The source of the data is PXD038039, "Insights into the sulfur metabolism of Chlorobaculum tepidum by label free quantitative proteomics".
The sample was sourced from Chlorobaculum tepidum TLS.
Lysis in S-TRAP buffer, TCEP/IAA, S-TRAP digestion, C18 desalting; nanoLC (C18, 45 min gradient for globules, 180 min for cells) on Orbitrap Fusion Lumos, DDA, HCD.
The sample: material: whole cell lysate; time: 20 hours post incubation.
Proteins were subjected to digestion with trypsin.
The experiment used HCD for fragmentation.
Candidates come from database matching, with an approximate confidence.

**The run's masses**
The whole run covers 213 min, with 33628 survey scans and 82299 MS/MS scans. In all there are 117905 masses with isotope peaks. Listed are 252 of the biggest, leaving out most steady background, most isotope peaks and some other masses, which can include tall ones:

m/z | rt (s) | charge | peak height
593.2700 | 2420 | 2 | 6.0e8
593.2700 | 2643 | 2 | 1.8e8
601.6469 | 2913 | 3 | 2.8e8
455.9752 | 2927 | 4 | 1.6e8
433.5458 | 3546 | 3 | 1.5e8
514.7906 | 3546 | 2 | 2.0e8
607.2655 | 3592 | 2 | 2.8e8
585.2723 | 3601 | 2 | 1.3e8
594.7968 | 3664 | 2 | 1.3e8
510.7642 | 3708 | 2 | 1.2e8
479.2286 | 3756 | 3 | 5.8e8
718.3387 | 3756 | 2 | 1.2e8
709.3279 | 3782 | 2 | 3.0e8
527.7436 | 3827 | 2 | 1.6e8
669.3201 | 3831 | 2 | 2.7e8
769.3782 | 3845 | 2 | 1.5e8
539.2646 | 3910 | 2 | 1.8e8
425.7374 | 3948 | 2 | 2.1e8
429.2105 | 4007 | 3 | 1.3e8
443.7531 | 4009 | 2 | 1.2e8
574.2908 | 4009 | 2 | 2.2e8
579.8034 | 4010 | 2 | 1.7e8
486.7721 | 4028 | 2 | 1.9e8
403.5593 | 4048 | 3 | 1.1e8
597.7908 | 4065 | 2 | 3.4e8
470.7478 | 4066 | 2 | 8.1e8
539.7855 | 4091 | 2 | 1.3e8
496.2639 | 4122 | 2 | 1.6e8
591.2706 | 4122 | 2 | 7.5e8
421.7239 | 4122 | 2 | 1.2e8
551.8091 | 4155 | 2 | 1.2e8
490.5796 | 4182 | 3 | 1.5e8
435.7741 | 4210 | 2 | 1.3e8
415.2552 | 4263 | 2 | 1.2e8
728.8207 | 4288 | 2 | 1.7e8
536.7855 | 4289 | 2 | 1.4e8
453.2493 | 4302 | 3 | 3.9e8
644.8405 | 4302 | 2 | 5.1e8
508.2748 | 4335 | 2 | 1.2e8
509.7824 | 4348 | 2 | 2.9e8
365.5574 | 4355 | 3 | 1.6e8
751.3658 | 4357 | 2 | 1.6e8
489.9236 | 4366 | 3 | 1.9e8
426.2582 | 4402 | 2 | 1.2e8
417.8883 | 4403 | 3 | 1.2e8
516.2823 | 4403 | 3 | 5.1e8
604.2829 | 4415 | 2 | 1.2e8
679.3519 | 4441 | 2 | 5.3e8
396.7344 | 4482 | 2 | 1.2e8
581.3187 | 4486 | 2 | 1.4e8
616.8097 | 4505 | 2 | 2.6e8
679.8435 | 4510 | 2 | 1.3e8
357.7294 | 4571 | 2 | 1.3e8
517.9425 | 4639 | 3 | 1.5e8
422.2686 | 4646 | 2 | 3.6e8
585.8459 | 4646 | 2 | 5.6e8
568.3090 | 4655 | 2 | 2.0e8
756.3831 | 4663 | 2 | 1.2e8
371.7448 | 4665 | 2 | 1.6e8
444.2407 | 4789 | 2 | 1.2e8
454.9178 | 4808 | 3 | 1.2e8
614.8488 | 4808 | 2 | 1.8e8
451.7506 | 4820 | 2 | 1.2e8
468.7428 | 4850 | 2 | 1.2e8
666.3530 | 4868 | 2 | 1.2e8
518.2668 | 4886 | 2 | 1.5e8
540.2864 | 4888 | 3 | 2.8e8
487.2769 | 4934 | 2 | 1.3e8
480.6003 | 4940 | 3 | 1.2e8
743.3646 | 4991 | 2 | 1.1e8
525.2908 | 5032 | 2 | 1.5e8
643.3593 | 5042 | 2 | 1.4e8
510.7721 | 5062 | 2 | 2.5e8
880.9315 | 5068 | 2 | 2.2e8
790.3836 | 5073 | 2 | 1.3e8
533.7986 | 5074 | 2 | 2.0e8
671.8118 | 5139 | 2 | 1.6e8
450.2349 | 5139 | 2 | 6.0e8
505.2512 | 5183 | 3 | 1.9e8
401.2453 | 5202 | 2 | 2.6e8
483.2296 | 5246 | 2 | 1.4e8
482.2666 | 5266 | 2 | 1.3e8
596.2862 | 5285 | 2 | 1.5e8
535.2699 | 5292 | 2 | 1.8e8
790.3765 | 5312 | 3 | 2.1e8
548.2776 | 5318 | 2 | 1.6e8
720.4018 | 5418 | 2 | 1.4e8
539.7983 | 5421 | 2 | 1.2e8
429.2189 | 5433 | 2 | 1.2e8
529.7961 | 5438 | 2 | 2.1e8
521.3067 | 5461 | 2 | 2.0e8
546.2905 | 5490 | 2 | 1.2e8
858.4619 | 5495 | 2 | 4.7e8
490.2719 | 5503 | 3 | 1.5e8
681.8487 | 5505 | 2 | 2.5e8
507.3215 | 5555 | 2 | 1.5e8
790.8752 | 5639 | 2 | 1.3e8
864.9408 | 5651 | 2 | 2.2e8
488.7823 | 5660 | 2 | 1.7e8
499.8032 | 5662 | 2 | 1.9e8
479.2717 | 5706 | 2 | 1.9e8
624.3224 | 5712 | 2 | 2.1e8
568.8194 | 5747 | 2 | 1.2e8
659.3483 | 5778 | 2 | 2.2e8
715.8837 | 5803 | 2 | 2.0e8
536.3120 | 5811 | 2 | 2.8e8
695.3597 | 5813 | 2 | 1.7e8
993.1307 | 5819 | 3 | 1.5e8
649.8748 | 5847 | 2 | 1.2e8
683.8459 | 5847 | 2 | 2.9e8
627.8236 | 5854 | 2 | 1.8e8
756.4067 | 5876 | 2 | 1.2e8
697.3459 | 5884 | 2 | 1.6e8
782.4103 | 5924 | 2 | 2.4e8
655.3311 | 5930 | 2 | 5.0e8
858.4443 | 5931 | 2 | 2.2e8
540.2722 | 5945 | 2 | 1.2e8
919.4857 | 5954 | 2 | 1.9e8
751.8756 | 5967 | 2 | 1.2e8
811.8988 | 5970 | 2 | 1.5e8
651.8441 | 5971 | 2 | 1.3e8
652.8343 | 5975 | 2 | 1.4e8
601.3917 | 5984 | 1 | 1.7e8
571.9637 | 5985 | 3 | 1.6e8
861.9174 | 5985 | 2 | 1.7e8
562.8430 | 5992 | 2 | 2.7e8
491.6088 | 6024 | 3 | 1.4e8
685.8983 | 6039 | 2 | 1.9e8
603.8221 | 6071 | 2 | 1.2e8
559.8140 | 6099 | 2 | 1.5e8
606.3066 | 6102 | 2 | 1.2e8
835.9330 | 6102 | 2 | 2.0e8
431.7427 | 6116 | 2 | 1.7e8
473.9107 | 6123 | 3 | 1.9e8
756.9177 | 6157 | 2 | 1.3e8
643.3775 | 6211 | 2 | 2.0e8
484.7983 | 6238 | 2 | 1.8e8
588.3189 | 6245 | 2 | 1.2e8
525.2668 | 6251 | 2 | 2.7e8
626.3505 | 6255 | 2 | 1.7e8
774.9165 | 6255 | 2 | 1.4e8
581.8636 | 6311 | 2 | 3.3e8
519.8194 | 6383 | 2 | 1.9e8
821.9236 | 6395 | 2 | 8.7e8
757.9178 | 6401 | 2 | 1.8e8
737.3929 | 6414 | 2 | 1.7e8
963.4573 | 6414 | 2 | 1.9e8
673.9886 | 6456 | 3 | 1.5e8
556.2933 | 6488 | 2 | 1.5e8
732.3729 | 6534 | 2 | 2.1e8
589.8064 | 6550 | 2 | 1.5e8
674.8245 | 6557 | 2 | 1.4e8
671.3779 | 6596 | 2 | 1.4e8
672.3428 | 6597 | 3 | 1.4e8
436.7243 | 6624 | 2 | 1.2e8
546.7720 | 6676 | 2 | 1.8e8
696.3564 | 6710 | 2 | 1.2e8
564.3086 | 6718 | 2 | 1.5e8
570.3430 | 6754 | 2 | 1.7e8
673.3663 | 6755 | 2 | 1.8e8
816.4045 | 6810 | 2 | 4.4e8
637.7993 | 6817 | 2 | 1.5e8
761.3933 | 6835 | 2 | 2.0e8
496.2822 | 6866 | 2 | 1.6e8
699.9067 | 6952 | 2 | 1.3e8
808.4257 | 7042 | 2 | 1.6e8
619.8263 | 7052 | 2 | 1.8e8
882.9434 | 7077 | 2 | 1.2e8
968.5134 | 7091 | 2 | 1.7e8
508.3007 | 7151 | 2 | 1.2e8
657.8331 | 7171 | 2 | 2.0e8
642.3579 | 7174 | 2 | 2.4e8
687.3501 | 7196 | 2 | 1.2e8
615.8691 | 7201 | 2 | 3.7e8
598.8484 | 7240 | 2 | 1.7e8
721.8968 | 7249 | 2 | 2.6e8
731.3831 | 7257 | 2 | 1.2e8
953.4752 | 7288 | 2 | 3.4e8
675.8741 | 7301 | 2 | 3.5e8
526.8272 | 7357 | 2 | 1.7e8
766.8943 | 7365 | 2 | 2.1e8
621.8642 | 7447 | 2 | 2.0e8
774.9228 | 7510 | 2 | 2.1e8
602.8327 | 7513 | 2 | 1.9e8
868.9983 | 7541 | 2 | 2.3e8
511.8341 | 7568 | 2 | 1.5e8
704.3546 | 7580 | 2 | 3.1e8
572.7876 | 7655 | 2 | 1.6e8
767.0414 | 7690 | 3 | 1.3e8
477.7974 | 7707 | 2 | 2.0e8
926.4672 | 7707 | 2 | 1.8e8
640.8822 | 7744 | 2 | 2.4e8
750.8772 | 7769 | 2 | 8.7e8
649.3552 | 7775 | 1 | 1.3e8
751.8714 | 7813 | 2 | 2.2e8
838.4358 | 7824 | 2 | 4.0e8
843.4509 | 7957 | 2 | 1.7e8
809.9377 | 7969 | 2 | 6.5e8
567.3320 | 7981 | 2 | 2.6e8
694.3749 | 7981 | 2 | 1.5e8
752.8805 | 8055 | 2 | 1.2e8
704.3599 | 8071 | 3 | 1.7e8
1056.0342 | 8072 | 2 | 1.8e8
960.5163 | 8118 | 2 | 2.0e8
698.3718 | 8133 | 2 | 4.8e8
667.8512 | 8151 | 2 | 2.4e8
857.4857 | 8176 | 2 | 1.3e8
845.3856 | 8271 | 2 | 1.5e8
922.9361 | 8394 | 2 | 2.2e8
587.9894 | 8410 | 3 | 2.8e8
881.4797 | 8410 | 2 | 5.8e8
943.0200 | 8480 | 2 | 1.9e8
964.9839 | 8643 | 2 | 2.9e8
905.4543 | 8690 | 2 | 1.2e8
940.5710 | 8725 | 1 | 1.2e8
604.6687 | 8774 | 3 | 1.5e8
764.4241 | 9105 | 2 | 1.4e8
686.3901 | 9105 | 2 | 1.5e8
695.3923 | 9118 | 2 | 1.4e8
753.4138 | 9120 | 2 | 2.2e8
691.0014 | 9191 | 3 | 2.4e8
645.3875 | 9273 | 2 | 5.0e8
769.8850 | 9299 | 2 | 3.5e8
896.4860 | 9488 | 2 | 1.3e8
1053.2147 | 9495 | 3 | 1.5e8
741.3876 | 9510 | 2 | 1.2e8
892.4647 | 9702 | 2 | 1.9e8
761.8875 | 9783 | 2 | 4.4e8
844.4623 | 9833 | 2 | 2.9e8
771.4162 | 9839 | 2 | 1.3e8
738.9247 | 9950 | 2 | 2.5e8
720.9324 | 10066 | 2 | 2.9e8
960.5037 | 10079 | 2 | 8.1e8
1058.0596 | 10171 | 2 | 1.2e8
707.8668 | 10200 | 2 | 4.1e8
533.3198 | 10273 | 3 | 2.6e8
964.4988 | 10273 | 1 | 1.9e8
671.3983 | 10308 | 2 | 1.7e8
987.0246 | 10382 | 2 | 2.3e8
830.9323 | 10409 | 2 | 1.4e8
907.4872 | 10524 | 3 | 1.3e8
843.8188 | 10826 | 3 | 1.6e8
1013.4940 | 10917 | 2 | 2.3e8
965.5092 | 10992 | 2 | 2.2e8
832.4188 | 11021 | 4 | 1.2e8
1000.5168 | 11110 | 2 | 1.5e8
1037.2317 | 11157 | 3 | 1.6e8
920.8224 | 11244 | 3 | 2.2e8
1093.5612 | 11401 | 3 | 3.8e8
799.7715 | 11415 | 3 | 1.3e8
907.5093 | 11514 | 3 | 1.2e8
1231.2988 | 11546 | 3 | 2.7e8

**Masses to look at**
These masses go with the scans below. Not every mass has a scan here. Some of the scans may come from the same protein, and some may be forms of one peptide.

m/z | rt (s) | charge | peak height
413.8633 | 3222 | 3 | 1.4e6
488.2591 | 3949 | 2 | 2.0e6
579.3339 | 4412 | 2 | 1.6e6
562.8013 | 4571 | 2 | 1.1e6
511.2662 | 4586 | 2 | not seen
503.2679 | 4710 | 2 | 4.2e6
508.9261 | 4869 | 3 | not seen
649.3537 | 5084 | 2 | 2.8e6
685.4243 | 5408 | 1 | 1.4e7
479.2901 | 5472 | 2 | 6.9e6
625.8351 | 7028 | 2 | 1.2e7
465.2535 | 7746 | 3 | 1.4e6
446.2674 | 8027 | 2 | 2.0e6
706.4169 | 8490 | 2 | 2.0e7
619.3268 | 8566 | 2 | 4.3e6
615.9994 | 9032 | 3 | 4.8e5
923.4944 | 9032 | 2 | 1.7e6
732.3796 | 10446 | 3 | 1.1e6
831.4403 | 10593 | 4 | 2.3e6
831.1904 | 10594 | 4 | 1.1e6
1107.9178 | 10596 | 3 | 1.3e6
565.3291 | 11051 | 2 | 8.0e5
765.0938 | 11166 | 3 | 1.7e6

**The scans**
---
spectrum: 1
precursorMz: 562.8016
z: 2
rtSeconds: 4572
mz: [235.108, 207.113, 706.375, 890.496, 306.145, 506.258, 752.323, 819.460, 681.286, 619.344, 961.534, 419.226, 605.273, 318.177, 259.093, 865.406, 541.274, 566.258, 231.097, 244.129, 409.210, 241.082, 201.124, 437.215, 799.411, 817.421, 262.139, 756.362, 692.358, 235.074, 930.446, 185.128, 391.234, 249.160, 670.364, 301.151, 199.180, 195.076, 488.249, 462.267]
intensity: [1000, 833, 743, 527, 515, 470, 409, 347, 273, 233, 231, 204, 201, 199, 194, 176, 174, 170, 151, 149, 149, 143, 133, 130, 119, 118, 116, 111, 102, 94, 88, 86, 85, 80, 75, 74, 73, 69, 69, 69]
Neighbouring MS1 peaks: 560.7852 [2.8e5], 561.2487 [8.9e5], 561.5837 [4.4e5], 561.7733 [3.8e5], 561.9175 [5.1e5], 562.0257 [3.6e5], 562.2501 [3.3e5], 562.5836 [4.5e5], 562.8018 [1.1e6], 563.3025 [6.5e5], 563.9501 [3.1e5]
Best match: YAALSISTNGK
Probability correct: 0.99
Protein: Uncharacterized protein (CT1924, Q8KB65)
Peak labels:
318.177	y3
819.460	y8
890.496	y9
961.534	y10
235.108	b2
306.145	b3
419.226	b4
506.258	b5
619.344	b6
706.375	b7
301.151	y3-NH3
488.249	b5-H2O
207.113	a2
391.234	a4
185.128	int. AL
201.124	int. LS
Another precursor seems to contribute: EEIADEFDR, 2+, precursor 562.25. Ions: b2 259.093, y3 437.215, y4 566.258, y5 681.286, y6 752.323, y7 865.406

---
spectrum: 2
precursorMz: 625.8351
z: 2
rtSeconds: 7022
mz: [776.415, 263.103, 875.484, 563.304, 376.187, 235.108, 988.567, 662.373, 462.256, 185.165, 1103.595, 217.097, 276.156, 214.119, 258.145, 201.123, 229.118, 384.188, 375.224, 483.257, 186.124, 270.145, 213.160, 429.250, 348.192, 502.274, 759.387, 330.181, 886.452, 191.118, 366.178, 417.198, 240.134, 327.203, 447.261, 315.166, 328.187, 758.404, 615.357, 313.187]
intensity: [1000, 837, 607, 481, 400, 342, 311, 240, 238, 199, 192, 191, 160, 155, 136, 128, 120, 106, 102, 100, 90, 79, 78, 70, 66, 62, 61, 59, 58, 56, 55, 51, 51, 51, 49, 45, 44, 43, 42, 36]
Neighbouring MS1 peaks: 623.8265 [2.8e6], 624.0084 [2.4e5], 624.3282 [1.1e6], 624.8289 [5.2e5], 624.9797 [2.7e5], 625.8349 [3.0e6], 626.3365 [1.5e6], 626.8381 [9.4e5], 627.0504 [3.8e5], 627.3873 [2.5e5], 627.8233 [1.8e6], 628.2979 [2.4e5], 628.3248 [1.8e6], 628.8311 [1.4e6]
Best match: FDLVNVTSVEK
Probability correct: 0.99
Protein: DUF3467 domain-containing protein (CT0924, Q8KDX0)
Peak labels:
276.156	y2
375.224	y3
462.256	y4
563.304	y5
662.373	y6
776.415	y7
875.484	y8
988.567	y9
1103.595	y10
263.103	b2
376.187	b3
258.145	y2-H2O
758.404	y7-H2O
759.387	y7-NH3
235.108	a2
348.192	a3
185.165	int. LV-CO
186.124	int. VN-CO
201.123	int. VT
213.160	int. LV
214.119	int. VN
229.118	int. DL
313.187	int. VNV
315.166	int. NVT
327.203	int. LVN
328.187	int. DLV
417.198	int. TSVE

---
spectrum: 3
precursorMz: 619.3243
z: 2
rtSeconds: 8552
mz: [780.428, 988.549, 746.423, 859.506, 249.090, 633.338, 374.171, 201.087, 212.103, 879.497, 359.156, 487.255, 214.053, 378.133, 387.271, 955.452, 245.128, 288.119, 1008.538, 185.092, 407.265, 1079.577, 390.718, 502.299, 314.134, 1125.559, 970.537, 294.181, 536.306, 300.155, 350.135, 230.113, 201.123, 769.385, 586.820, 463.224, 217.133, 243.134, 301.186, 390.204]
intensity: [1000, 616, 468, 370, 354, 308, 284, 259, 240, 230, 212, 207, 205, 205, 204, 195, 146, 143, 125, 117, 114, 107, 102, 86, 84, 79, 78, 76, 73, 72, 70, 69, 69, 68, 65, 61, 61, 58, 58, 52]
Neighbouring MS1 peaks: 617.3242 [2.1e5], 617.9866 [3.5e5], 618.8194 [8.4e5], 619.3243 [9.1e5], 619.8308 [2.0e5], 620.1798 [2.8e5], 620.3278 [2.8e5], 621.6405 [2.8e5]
Best match: ASAEVPFELFK
Probability correct: 0.99
Protein: Serine cycle enzyme, putative (CT0720, Q8KEG9)
Peak labels:
294.181	y2
407.265	y3
536.306	y4
780.428	y6
390.718	y6++
879.497	y7
1008.538	y8
1079.577	y9
230.113	b3
359.156	b4
212.103	b3-H2O
288.119	int. SAE
300.155	int. AEV
374.171	int. PFE
390.204	int. FEL
487.255	int. PFEL
Another precursor seems to contribute: TM(+15.99)ELLMDLVR, 2+, precursor 618.82. Ions: b2 249.090, b3 378.133, y3 387.271, y4 502.299, y5 633.338, y6 746.423, y7 859.506, y8 988.549

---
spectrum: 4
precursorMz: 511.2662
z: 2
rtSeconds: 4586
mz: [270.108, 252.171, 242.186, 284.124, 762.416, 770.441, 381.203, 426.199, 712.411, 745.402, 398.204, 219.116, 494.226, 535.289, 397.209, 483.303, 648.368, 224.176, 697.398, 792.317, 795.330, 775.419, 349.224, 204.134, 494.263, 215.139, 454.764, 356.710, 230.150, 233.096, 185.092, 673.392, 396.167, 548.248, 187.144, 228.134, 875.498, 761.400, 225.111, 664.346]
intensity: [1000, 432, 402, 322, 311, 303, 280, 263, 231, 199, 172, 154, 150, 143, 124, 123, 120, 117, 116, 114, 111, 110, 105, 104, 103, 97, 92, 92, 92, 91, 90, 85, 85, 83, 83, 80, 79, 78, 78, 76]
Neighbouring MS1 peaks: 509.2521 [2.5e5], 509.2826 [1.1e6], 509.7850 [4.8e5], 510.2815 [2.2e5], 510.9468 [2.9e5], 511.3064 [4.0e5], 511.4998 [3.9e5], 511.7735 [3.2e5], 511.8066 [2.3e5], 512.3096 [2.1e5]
Best match: M(+15.99)VEDGILTK
Probability correct: 0.60
Competing matches: none of these - 0.40
Protein: DUF3467 domain-containing protein (CT0924, Q8KDX0), if the peptide is right
Peak labels:
775.419	y7
230.150	y2-H2O
219.116	a2

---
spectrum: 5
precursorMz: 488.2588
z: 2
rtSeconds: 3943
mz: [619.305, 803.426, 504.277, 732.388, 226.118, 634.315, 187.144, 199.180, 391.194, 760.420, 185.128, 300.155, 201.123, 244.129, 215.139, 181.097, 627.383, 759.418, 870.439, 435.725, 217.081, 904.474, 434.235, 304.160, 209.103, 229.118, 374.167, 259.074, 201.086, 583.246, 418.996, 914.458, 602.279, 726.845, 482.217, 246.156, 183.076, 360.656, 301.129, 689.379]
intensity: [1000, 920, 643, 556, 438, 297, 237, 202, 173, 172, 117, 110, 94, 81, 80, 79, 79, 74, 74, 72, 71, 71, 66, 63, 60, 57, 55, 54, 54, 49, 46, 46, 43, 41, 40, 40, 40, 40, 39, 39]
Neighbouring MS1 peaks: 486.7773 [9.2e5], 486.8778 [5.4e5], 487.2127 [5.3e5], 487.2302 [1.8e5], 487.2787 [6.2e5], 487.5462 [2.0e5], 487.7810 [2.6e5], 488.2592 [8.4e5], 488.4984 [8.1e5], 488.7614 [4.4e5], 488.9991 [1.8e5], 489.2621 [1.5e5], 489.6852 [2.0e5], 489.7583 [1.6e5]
Best match: ATALDISER
Probability correct: 0.99
Protein: diguanylate cyclase (CT1105, Q8KDE7)
Peak labels:
304.160	y2
391.194	y3
504.277	y4
619.305	y5
732.388	y6
803.426	y7
904.474	y8
244.129	b3
374.167	y3-NH3
602.279	y5-NH3
226.118	b3-H2O
185.128	int. AL
201.123	int. IS
217.081	int. SE
229.118	int. LD
300.155	int. ALD

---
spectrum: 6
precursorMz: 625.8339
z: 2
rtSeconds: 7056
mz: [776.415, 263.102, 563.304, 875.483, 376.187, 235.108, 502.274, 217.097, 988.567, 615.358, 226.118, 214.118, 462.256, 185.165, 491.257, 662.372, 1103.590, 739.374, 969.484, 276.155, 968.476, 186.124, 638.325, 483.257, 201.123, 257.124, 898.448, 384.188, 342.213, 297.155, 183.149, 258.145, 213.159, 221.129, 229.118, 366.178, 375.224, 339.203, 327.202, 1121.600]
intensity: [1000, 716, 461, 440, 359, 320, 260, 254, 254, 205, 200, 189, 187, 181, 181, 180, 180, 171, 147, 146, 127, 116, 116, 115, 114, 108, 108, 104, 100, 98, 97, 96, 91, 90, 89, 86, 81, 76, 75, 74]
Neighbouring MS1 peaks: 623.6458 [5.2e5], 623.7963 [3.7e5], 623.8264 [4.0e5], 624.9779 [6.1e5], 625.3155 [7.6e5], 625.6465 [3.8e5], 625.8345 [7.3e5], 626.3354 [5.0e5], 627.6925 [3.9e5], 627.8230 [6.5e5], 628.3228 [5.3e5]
Same precursor as scan 2. Recurring here: that scan's y3, y4, y5, y6, y7, y8, y9 and y10.
Best match: FDLVNVTSVEK
Probability correct: 0.99
Protein: DUF3467 domain-containing protein (CT0924, Q8KDX0)
Peak labels:
276.155	y2
375.224	y3
462.256	y4
563.304	y5
662.372	y6
776.415	y7
875.483	y8
988.567	y9
1103.590	y10
263.102	b2
376.187	b3
258.145	y2-H2O
235.108	a2
185.165	int. LV-CO
186.124	int. VN-CO
201.123	int. VT
213.159	int. LV
214.118	int. VN
229.118	int. DL
327.202	int. LVN

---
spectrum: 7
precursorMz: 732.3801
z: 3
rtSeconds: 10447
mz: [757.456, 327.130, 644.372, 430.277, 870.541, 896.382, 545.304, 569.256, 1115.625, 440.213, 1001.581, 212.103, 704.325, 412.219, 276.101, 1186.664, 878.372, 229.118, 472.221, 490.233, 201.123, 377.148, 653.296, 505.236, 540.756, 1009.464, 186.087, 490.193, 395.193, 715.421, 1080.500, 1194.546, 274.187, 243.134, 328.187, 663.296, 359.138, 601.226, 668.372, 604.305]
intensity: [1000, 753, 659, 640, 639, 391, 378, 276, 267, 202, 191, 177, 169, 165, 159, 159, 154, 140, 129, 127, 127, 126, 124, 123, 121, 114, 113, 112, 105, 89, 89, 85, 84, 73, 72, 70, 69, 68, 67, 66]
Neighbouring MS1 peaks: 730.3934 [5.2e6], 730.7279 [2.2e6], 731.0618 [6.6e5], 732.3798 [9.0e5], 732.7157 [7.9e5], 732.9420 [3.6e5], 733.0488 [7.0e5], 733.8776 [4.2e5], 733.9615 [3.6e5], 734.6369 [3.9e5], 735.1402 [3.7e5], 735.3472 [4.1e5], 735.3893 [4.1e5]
Best match: M(+15.99)QTIYADGIANMLLVDGVVR
Probability correct: 0.99
Protein: DUF3467 domain-containing protein (CT0924, Q8KDX0)
Peak labels:
274.187	y2
430.277	y4
545.304	y5
644.372	y6
757.456	y7
870.541	y8
1001.581	y9
1115.625	y10
1186.664	y11
276.101	b2
377.148	b3
490.233	b4
653.296	b5
896.382	b8
1009.464	b9
1080.500	b10
1194.546	b11
212.103	b2-CH4SO
359.138	b3-H2O
472.221	b4-H2O
878.372	b8-H2O
186.087	int. AN
328.187	int. LVD

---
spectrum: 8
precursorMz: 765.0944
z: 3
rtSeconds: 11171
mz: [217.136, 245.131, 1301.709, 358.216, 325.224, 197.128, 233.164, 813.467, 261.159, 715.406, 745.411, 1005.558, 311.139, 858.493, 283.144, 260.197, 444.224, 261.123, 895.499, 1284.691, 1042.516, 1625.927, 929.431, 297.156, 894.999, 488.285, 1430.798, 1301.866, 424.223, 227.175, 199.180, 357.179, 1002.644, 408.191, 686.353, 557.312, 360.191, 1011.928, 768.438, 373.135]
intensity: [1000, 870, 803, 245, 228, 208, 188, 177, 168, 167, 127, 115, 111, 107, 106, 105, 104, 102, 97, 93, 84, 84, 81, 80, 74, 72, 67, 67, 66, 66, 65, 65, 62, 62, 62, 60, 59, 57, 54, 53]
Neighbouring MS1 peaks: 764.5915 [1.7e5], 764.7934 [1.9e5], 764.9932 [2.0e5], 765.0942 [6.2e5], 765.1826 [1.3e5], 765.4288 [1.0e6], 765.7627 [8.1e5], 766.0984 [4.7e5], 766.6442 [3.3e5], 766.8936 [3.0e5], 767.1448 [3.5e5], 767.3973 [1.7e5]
Best match: MLLFYPVKPAQFIENELLK
Probability correct: 0.99
Protein: Uncharacterized protein (CT1924, Q8KB65)
Peak labels:
260.197	y2
745.411	y6
858.493	y7
1005.558	y8
1301.709	y11
715.406	y12++
1625.927	y14
813.467	y14++
894.999	y15++
245.131	b2
358.216	b3
1284.691	y11-NH3
217.136	a2
197.128	int. PV
199.180	int. LL-CO
227.175	int. LL
233.164	int. LF-CO
261.123	int. YP
261.159	int. LF
283.144	int. FY-CO
297.156	int. PAQ
311.139	int. FY
325.224	int. PVK
357.179	int. IEN
360.191	int. YPV
373.135	int. ENE
408.191	int. FYP
424.223	int. LFY
444.224	int. PAQF
488.285	int. YPVK
557.312	int. PAQFI
686.353	int. PAQFIE
895.499	y15++ iso1

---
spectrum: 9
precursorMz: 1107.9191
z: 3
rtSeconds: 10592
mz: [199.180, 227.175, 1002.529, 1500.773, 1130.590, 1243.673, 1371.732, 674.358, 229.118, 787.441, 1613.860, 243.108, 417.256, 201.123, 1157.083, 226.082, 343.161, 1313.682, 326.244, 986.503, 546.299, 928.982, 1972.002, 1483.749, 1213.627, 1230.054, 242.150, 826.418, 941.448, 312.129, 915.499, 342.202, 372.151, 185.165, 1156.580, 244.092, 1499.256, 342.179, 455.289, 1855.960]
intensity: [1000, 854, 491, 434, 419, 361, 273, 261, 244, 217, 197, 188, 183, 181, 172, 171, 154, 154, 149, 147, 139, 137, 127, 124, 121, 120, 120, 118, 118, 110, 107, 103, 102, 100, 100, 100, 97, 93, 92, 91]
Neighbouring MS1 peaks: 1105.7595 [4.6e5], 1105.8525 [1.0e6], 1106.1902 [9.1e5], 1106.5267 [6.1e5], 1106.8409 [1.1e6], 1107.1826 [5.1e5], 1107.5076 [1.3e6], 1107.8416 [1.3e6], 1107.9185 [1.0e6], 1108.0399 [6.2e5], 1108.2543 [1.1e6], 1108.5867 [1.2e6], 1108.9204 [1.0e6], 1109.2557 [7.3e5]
Best match: LIVENQSLLNNLDNQIEQLQSQLQENRK
Probability correct: 0.99
Protein: Peptidase M23 (CT0557, Q8KEX5)
Peak labels:
417.256	y3
546.299	y4
674.358	y5
787.441	y6
915.499	y7
1002.529	y8
1130.590	y9
1243.673	y10
1371.732	y11
1500.773	y12
1613.860	y13
1855.960	y15
1156.580	y19++
227.175	b2
326.244	b3
455.289	b4
1483.749	y12-NH3
199.180	a2
201.123	int. SL
226.082	int. EN-H2O
229.118	int. VE
242.150	int. QI
243.108	int. NQ
244.092	int. EN
342.179	int. LNN
342.202	int. IVE
343.161	int. VEN
372.151	int. ENQ
1157.083	y19++ iso1

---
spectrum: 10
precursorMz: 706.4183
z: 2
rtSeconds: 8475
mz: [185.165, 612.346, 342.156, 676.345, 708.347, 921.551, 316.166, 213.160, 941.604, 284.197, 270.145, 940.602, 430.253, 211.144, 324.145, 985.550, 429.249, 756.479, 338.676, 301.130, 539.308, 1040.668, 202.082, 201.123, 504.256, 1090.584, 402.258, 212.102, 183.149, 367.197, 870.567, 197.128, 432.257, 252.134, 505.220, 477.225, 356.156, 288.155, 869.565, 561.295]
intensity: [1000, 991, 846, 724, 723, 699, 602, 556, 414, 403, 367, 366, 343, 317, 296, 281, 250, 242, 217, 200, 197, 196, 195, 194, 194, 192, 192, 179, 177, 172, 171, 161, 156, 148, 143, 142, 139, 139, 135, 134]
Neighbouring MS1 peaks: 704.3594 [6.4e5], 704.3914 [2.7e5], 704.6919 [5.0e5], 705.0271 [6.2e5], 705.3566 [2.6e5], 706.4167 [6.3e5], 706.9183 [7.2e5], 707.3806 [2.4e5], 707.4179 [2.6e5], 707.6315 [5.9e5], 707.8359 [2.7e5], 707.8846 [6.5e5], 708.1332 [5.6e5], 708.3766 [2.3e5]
Best match: SNATVALSLPAVIR
Probability correct: 0.60
Competing matches: none of these - 0.40
Protein: DUF3467 domain-containing protein (CT0924, Q8KDX0), if the peptide is right
Peak labels:
202.082	b2
356.156	b4-H2O

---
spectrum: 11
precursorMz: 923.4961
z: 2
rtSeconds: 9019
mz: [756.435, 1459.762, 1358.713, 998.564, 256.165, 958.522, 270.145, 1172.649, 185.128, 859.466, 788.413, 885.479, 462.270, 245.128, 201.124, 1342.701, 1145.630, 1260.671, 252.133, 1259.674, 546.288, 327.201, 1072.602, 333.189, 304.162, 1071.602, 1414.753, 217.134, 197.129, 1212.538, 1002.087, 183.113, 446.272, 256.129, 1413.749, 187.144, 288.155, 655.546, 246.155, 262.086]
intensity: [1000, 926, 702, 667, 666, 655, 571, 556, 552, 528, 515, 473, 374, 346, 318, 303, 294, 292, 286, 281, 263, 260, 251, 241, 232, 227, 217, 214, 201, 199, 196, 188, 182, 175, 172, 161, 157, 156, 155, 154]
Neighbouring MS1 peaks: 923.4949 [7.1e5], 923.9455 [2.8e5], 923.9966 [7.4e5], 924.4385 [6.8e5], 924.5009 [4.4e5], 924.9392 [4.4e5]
Best match: LSSVTGETLAVLELEER
Probability correct: 0.99
Protein: Uncharacterized protein (CT1924, Q8KB65)
Peak labels:
304.162	y2
546.288	y4
788.413	y6
958.522	y8
1071.602	y9
1172.649	y10
1358.713	y12
1459.762	y13
201.124	b2
288.155	b3
183.113	b2-H2O
270.145	b3-H2O
1072.602	y9 iso1

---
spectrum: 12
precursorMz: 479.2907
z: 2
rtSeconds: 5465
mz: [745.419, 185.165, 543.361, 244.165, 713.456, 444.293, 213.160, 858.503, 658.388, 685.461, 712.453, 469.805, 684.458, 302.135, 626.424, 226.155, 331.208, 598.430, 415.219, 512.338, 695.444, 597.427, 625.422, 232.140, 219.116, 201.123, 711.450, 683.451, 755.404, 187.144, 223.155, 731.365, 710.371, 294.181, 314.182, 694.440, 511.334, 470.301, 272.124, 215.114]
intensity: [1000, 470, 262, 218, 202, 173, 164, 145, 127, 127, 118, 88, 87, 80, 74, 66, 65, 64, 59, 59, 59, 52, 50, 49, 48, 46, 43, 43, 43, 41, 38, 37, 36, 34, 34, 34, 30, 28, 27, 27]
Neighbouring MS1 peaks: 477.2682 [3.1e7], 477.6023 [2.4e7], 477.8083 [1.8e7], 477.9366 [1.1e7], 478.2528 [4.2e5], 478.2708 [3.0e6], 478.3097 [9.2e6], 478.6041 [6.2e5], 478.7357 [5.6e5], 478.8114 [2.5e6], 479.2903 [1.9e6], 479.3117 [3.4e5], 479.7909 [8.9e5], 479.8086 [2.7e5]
Best match: VLSDVIVGR
Probability correct: 0.99
Protein: Serine cycle enzyme, putative (CT0720, Q8KEG9)
Peak labels:
232.140	y2
331.208	y3
444.293	y4
543.361	y5
658.388	y6
745.419	y7
858.503	y8
213.160	b2
415.219	b4
215.114	y2-NH3
314.182	y3-NH3
185.165	a2
201.123	int. LS
302.135	int. SDV

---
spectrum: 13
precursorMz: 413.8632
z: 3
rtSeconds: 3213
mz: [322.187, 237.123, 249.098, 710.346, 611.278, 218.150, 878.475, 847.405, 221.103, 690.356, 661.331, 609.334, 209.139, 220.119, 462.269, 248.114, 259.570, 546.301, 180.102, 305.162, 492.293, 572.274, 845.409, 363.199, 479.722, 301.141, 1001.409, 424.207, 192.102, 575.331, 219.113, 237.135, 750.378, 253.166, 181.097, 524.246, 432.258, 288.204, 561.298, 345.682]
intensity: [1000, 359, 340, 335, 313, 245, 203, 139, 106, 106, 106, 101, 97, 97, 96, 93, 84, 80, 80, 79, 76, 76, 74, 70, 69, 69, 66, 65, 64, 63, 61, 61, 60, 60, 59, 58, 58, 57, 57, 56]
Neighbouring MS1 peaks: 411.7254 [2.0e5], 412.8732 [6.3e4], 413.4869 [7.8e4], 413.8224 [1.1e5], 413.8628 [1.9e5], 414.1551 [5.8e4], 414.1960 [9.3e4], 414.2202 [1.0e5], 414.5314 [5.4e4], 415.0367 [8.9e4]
Best match: TYQHVSSDFR
Probability correct: 0.99
Protein: Peptidase M23 (CT0557, Q8KEX5)
Peak labels:
322.187	y2
219.113	y3++
524.246	y4
611.278	y5
710.346	y6
847.405	y7
424.207	y7++
305.162	y2-NH3
479.722	y8-NH3++
237.123	a2
209.139	int. HV-CO
237.135	int. HV

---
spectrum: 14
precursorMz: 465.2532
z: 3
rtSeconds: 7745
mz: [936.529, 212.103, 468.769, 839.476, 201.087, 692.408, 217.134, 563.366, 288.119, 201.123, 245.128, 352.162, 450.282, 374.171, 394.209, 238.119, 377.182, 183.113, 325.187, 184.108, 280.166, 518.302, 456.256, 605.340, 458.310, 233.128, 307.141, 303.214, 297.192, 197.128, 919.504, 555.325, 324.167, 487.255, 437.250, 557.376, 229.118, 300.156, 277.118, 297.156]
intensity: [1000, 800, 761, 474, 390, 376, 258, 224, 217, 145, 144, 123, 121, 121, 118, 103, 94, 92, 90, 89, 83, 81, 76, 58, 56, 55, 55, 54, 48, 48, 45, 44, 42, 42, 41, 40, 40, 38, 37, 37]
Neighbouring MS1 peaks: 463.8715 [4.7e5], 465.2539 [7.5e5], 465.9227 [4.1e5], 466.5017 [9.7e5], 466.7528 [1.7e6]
Against scan 3, the neutral mass is about 156.10 Da heavier. Moved by the same mass, divided by the ion's charge: that scan's y2 to 450.282 (y3 here), y3 to 563.366 (y4 here), y4 to 692.408 (y5 here), y6 to 936.529 (y7 here), y6++ to 468.769 (y7++ here).
Best match: ASAEVPFELFKR
Probability correct: 0.99
Protein: Serine cycle enzyme, putative (CT0720, Q8KEG9)
Peak labels:
303.214	y2
450.282	y3
563.366	y4
692.408	y5
839.476	y6
936.529	y7
468.769	y7++
518.302	y8++
217.134	y3-NH3++
919.504	y7-NH3
212.103	b3-H2O
197.128	int. VP
201.087	int. AE
201.123	int. EV-CO
229.118	int. EV
245.128	int. PF
277.118	int. FE
288.119	int. SAE
300.156	int. AEV
374.171	int. PFE
487.255	int. PFEL

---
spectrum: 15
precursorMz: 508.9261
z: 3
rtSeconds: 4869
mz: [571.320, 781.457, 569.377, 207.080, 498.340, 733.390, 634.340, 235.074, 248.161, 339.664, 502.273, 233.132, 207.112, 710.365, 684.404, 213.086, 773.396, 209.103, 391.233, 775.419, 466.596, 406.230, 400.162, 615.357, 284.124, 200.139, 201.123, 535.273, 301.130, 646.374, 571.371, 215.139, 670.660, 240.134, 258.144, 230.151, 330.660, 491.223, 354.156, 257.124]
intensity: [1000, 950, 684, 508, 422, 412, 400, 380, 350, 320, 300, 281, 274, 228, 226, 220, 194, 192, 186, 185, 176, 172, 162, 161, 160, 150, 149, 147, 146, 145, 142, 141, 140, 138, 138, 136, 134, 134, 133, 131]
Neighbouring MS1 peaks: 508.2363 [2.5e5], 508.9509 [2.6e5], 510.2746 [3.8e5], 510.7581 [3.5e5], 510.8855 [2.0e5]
Best match: M(+15.99)IDKM(+15.99)VEDGILTK
Probability correct: 0.90
Protein: DUF3467 domain-containing protein (CT0924, Q8KDX0)
Peak labels:
248.161	y2
646.374	y6
775.419	y7
230.151	y2-H2O
233.132	a2
Another precursor seems to contribute: M(+15.99)SPDAPIIR, 2+, precursor 508.27. Ions: b2 235.074, y4 498.340, y5 569.377, y6 684.404, y7 781.457

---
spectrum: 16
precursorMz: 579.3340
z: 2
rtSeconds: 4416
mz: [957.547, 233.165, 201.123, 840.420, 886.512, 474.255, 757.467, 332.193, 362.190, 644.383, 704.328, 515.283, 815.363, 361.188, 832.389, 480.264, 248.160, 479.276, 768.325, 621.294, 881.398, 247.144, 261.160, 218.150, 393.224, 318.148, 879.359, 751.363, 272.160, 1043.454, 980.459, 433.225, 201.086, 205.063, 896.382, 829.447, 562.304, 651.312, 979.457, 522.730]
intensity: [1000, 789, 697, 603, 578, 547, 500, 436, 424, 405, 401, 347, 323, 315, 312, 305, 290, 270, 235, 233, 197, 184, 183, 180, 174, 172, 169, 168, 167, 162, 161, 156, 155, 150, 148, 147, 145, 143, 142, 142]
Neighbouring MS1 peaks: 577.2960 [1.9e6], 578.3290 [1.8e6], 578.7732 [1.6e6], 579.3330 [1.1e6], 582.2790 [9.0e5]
Best match: SLAELNNIRK
Probability correct: 0.90
Protein: Peptidase M23 (CT0557, Q8KEX5)
Peak labels:
644.383	y5
757.467	y6
886.512	y7
957.547	y8
479.276	y8++
201.123	b2
272.160	b3
Another precursor seems to contribute: IFQM(+15.99)M(+15.99)PETK, 2+, precursor 578.77. Ions: y2 248.160, b2 261.160, y4 474.255, y5 621.294, y6 768.325, y7 896.382, y8 1043.454

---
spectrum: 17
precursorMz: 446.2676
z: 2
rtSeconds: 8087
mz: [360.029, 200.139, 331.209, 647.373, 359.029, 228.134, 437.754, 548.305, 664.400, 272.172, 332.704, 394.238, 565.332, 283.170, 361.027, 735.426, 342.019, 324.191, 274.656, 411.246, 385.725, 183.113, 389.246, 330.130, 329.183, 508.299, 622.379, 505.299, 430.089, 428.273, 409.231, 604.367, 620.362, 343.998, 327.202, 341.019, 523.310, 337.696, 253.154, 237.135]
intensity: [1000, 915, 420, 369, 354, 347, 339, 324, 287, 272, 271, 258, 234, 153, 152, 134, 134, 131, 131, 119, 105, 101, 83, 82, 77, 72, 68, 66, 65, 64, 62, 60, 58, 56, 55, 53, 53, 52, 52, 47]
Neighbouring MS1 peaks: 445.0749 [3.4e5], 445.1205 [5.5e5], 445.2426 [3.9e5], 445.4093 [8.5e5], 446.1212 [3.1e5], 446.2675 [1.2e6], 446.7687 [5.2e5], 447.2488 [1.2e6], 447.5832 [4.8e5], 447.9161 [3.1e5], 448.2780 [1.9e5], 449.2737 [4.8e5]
Best match: none found

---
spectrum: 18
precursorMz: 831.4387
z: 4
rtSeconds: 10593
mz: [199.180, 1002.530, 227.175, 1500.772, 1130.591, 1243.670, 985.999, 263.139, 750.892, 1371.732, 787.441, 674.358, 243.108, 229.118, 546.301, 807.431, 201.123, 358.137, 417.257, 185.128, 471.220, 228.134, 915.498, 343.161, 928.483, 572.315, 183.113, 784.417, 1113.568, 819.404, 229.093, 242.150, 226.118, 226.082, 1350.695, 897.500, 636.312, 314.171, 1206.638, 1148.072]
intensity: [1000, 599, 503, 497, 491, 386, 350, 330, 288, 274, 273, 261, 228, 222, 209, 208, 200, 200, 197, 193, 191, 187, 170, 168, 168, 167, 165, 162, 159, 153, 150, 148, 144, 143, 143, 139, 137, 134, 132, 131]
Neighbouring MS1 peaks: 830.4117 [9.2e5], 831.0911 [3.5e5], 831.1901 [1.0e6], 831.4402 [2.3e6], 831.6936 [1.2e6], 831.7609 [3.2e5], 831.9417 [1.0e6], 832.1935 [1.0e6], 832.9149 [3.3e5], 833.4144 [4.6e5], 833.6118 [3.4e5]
Best match: LIVENQSLLNNLDNQIEQLQSQLQENRK isolated at M+1
Probability correct: 0.60
Competing matches: LIVENQSLLN(+0.98)NLDNQIEQLQSQLQENRK - 0.20; LIVENQSLLNN(+0.98)LDNQIEQLQSQLQENRK - 0.20
Protein: Peptidase M23 (CT0557, Q8KEX5)
Peak labels under the best match:
417.257	y3
546.301	y4
674.358	y5
787.441	y6
915.498	y7
1002.530	y8
1130.591	y9
1243.670	y10
1371.732	y11
1500.772	y12
750.892	y12++
807.431	y13++
928.483	y15++
985.999	y16++
227.175	b2
784.417	b7
897.500	b8
1113.568	y9-NH3
1148.072	y19-NH3++
199.180	a2
183.113	int. SL-H2O
201.123	int. SL
228.134	int. LN
229.093	int. NN
229.118	int. VE
242.150	int. QI
243.108	int. NQ
343.161	int. VEN
358.137	int. DNQ
471.220	int. VENQ

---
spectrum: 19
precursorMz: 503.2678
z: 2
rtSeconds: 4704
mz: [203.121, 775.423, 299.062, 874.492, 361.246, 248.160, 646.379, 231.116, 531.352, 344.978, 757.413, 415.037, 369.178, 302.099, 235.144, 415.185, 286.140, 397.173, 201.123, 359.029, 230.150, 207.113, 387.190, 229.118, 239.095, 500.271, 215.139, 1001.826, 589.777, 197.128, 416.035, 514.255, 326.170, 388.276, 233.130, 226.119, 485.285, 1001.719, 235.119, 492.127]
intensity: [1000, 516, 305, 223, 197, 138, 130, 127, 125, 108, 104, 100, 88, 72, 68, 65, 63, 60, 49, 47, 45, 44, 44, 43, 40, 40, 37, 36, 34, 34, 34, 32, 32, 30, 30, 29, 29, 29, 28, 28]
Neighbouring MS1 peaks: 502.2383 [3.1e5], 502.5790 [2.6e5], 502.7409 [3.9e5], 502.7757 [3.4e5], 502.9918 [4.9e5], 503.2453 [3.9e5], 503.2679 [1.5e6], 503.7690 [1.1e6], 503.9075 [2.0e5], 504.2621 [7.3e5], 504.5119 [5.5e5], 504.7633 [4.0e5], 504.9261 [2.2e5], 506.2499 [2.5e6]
Relative to scan 15, this peptide measures about 519.24 Da lighter. Shared peaks include that scan's y2, y6 and y7.
Best match: MVEDGILTK
Probability correct: 0.99
Protein: DUF3467 domain-containing protein (CT0924, Q8KDX0)
Peak labels:
248.160	y2
361.246	y3
531.352	y5
646.379	y6
775.423	y7
874.492	y8
231.116	b2
230.150	y2-H2O
757.413	y7-H2O
203.121	a2
197.128	int. LT-H2O
201.123	int. VE-CO
215.139	int. LT
229.118	int. VE
286.140	int. DGI
302.099	int. EDG
415.185	int. EDGI

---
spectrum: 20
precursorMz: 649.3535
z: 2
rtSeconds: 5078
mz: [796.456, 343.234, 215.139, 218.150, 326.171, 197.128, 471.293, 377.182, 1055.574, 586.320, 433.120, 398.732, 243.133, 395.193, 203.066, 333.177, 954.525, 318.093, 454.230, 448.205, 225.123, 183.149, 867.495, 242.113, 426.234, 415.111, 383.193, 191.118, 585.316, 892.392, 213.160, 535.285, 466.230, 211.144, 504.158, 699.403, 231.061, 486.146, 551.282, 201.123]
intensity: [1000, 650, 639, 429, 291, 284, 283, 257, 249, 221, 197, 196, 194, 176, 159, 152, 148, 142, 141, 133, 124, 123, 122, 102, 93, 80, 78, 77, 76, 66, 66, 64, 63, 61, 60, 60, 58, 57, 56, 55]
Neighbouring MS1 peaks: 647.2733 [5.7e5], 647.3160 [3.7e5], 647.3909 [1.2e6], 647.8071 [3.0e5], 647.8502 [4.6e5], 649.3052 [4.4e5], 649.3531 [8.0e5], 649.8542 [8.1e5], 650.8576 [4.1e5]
Best match: ELTSAPIDGAPVK
Probability correct: 0.99
Protein: Uncharacterized protein (CT1924, Q8KB65)
Peak labels:
343.234	y3
471.293	y5
586.320	y6
699.403	y7
796.456	y8
398.732	y8++
867.495	y9
954.525	y10
1055.574	y11
243.133	b2
225.123	b2-H2O
326.171	b3-H2O
215.139	a2
183.149	int. PI-CO
197.128	int. PV
211.144	int. PI
383.193	int. PIDG
454.230	int. PIDGA
551.282	int. PIDGAP

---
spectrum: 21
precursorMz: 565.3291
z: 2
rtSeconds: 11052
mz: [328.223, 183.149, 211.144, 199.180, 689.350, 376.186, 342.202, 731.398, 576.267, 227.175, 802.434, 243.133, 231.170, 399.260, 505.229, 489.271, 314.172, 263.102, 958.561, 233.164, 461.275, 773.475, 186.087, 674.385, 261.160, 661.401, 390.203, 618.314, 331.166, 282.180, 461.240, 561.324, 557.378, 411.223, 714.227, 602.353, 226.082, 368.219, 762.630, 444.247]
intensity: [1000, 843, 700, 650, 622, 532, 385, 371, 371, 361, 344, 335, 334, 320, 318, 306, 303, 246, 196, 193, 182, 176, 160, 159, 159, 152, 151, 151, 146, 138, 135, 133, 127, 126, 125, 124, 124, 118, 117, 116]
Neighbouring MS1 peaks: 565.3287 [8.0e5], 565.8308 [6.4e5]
Best match: LIDFLEAPLV
Probability correct: 0.99
Protein: DUF3109 family protein (CT1194, Q8KD60)
Peak labels:
231.170	y2
328.223	y3
399.260	y4
227.175	b2
342.202	b3
489.271	b4
602.353	b5
731.398	b6
802.434	b7
199.180	a2
461.275	a4
282.180	int. APL
314.172	int. LEA
376.186	int. IDF
390.203	int. FLE
411.223	int. LEAP
461.240	int. FLEA
505.229	int. DFLE

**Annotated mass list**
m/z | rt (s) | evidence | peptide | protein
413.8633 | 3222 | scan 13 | TYQHVSSDFR | Peptidase M23 (Q8KEX5)
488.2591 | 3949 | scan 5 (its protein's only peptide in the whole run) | ATALDISER | diguanylate cyclase (Q8KDE7) (rests on one peptide)
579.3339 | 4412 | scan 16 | SLAELNNIRK | Peptidase M23 (Q8KEX5)
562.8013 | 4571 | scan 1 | YAALSISTNGK | Uncharacterized protein (Q8KB65)
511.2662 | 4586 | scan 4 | M(+15.99)VEDGILTK (uncertain) | DUF3467 domain-containing protein (Q8KDX0), if the peptide is right
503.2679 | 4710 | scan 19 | MVEDGILTK | DUF3467 domain-containing protein (Q8KDX0)
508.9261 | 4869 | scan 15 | M(+15.99)IDKM(+15.99)VEDGILTK | DUF3467 domain-containing protein (Q8KDX0)
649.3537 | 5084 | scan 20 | ELTSAPIDGAPVK | Uncharacterized protein (Q8KB65)
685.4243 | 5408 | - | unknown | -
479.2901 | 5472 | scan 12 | VLSDVIVGR | Serine cycle enzyme, putative (Q8KEG9)
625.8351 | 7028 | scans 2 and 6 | FDLVNVTSVEK | DUF3467 domain-containing protein (Q8KDX0)
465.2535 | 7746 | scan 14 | ASAEVPFELFKR | Serine cycle enzyme, putative (Q8KEG9)
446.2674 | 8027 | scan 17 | unknown | -
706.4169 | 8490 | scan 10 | SNATVALSLPAVIR (uncertain) | DUF3467 domain-containing protein (Q8KDX0), if the peptide is right
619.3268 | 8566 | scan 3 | ASAEVPFELFK | Serine cycle enzyme, putative (Q8KEG9)
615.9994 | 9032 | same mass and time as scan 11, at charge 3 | LSSVTGETLAVLELEER | Uncharacterized protein (Q8KB65)
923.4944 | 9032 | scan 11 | LSSVTGETLAVLELEER | Uncharacterized protein (Q8KB65)
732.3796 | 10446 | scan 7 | M(+15.99)QTIYADGIANMLLVDGVVR | DUF3467 domain-containing protein (Q8KDX0)
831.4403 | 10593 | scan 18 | LIVENQSLLNNLDNQIEQLQSQLQENRK isolated at M+1 (uncertain) | Peptidase M23 (Q8KEX5)
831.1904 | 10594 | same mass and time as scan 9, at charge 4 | LIVENQSLLNNLDNQIEQLQSQLQENRK | Peptidase M23 (Q8KEX5)
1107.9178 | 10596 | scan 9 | LIVENQSLLNNLDNQIEQLQSQLQENRK | Peptidase M23 (Q8KEX5)
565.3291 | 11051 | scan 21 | LIDFLEAPLV | DUF3109 family protein (Q8KD60)
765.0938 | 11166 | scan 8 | MLLFYPVKPAQFIENELLK | Uncharacterized protein (Q8KB65)

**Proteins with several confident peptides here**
- Scans 1, 8, 11 and 20: 4 peptides of Uncharacterized protein (CT1924, Q8KB65). These scans cover residues 131-149, 166-193 and 215-227 of its 287 residues.
- Scans 2, 6, 7, 15 and 19: 4 peptides of DUF3467 domain-containing protein (CT0924, Q8KDX0). These scans cover residues 17-47 and 76-88 of its 94 residues. Scans 4 and 10 may belong here too.
- Scans 3, 12 and 14: 3 peptides of Serine cycle enzyme, putative (CT0720, Q8KEG9). These scans cover residues 118-129 and 148-156 of its 207 residues.
- Scans 9, 13, 16 and 18: 3 peptides of Peptidase M23 (CT0557, Q8KEX5). These scans cover residues 92-101 and 109-146 of its 188 residues.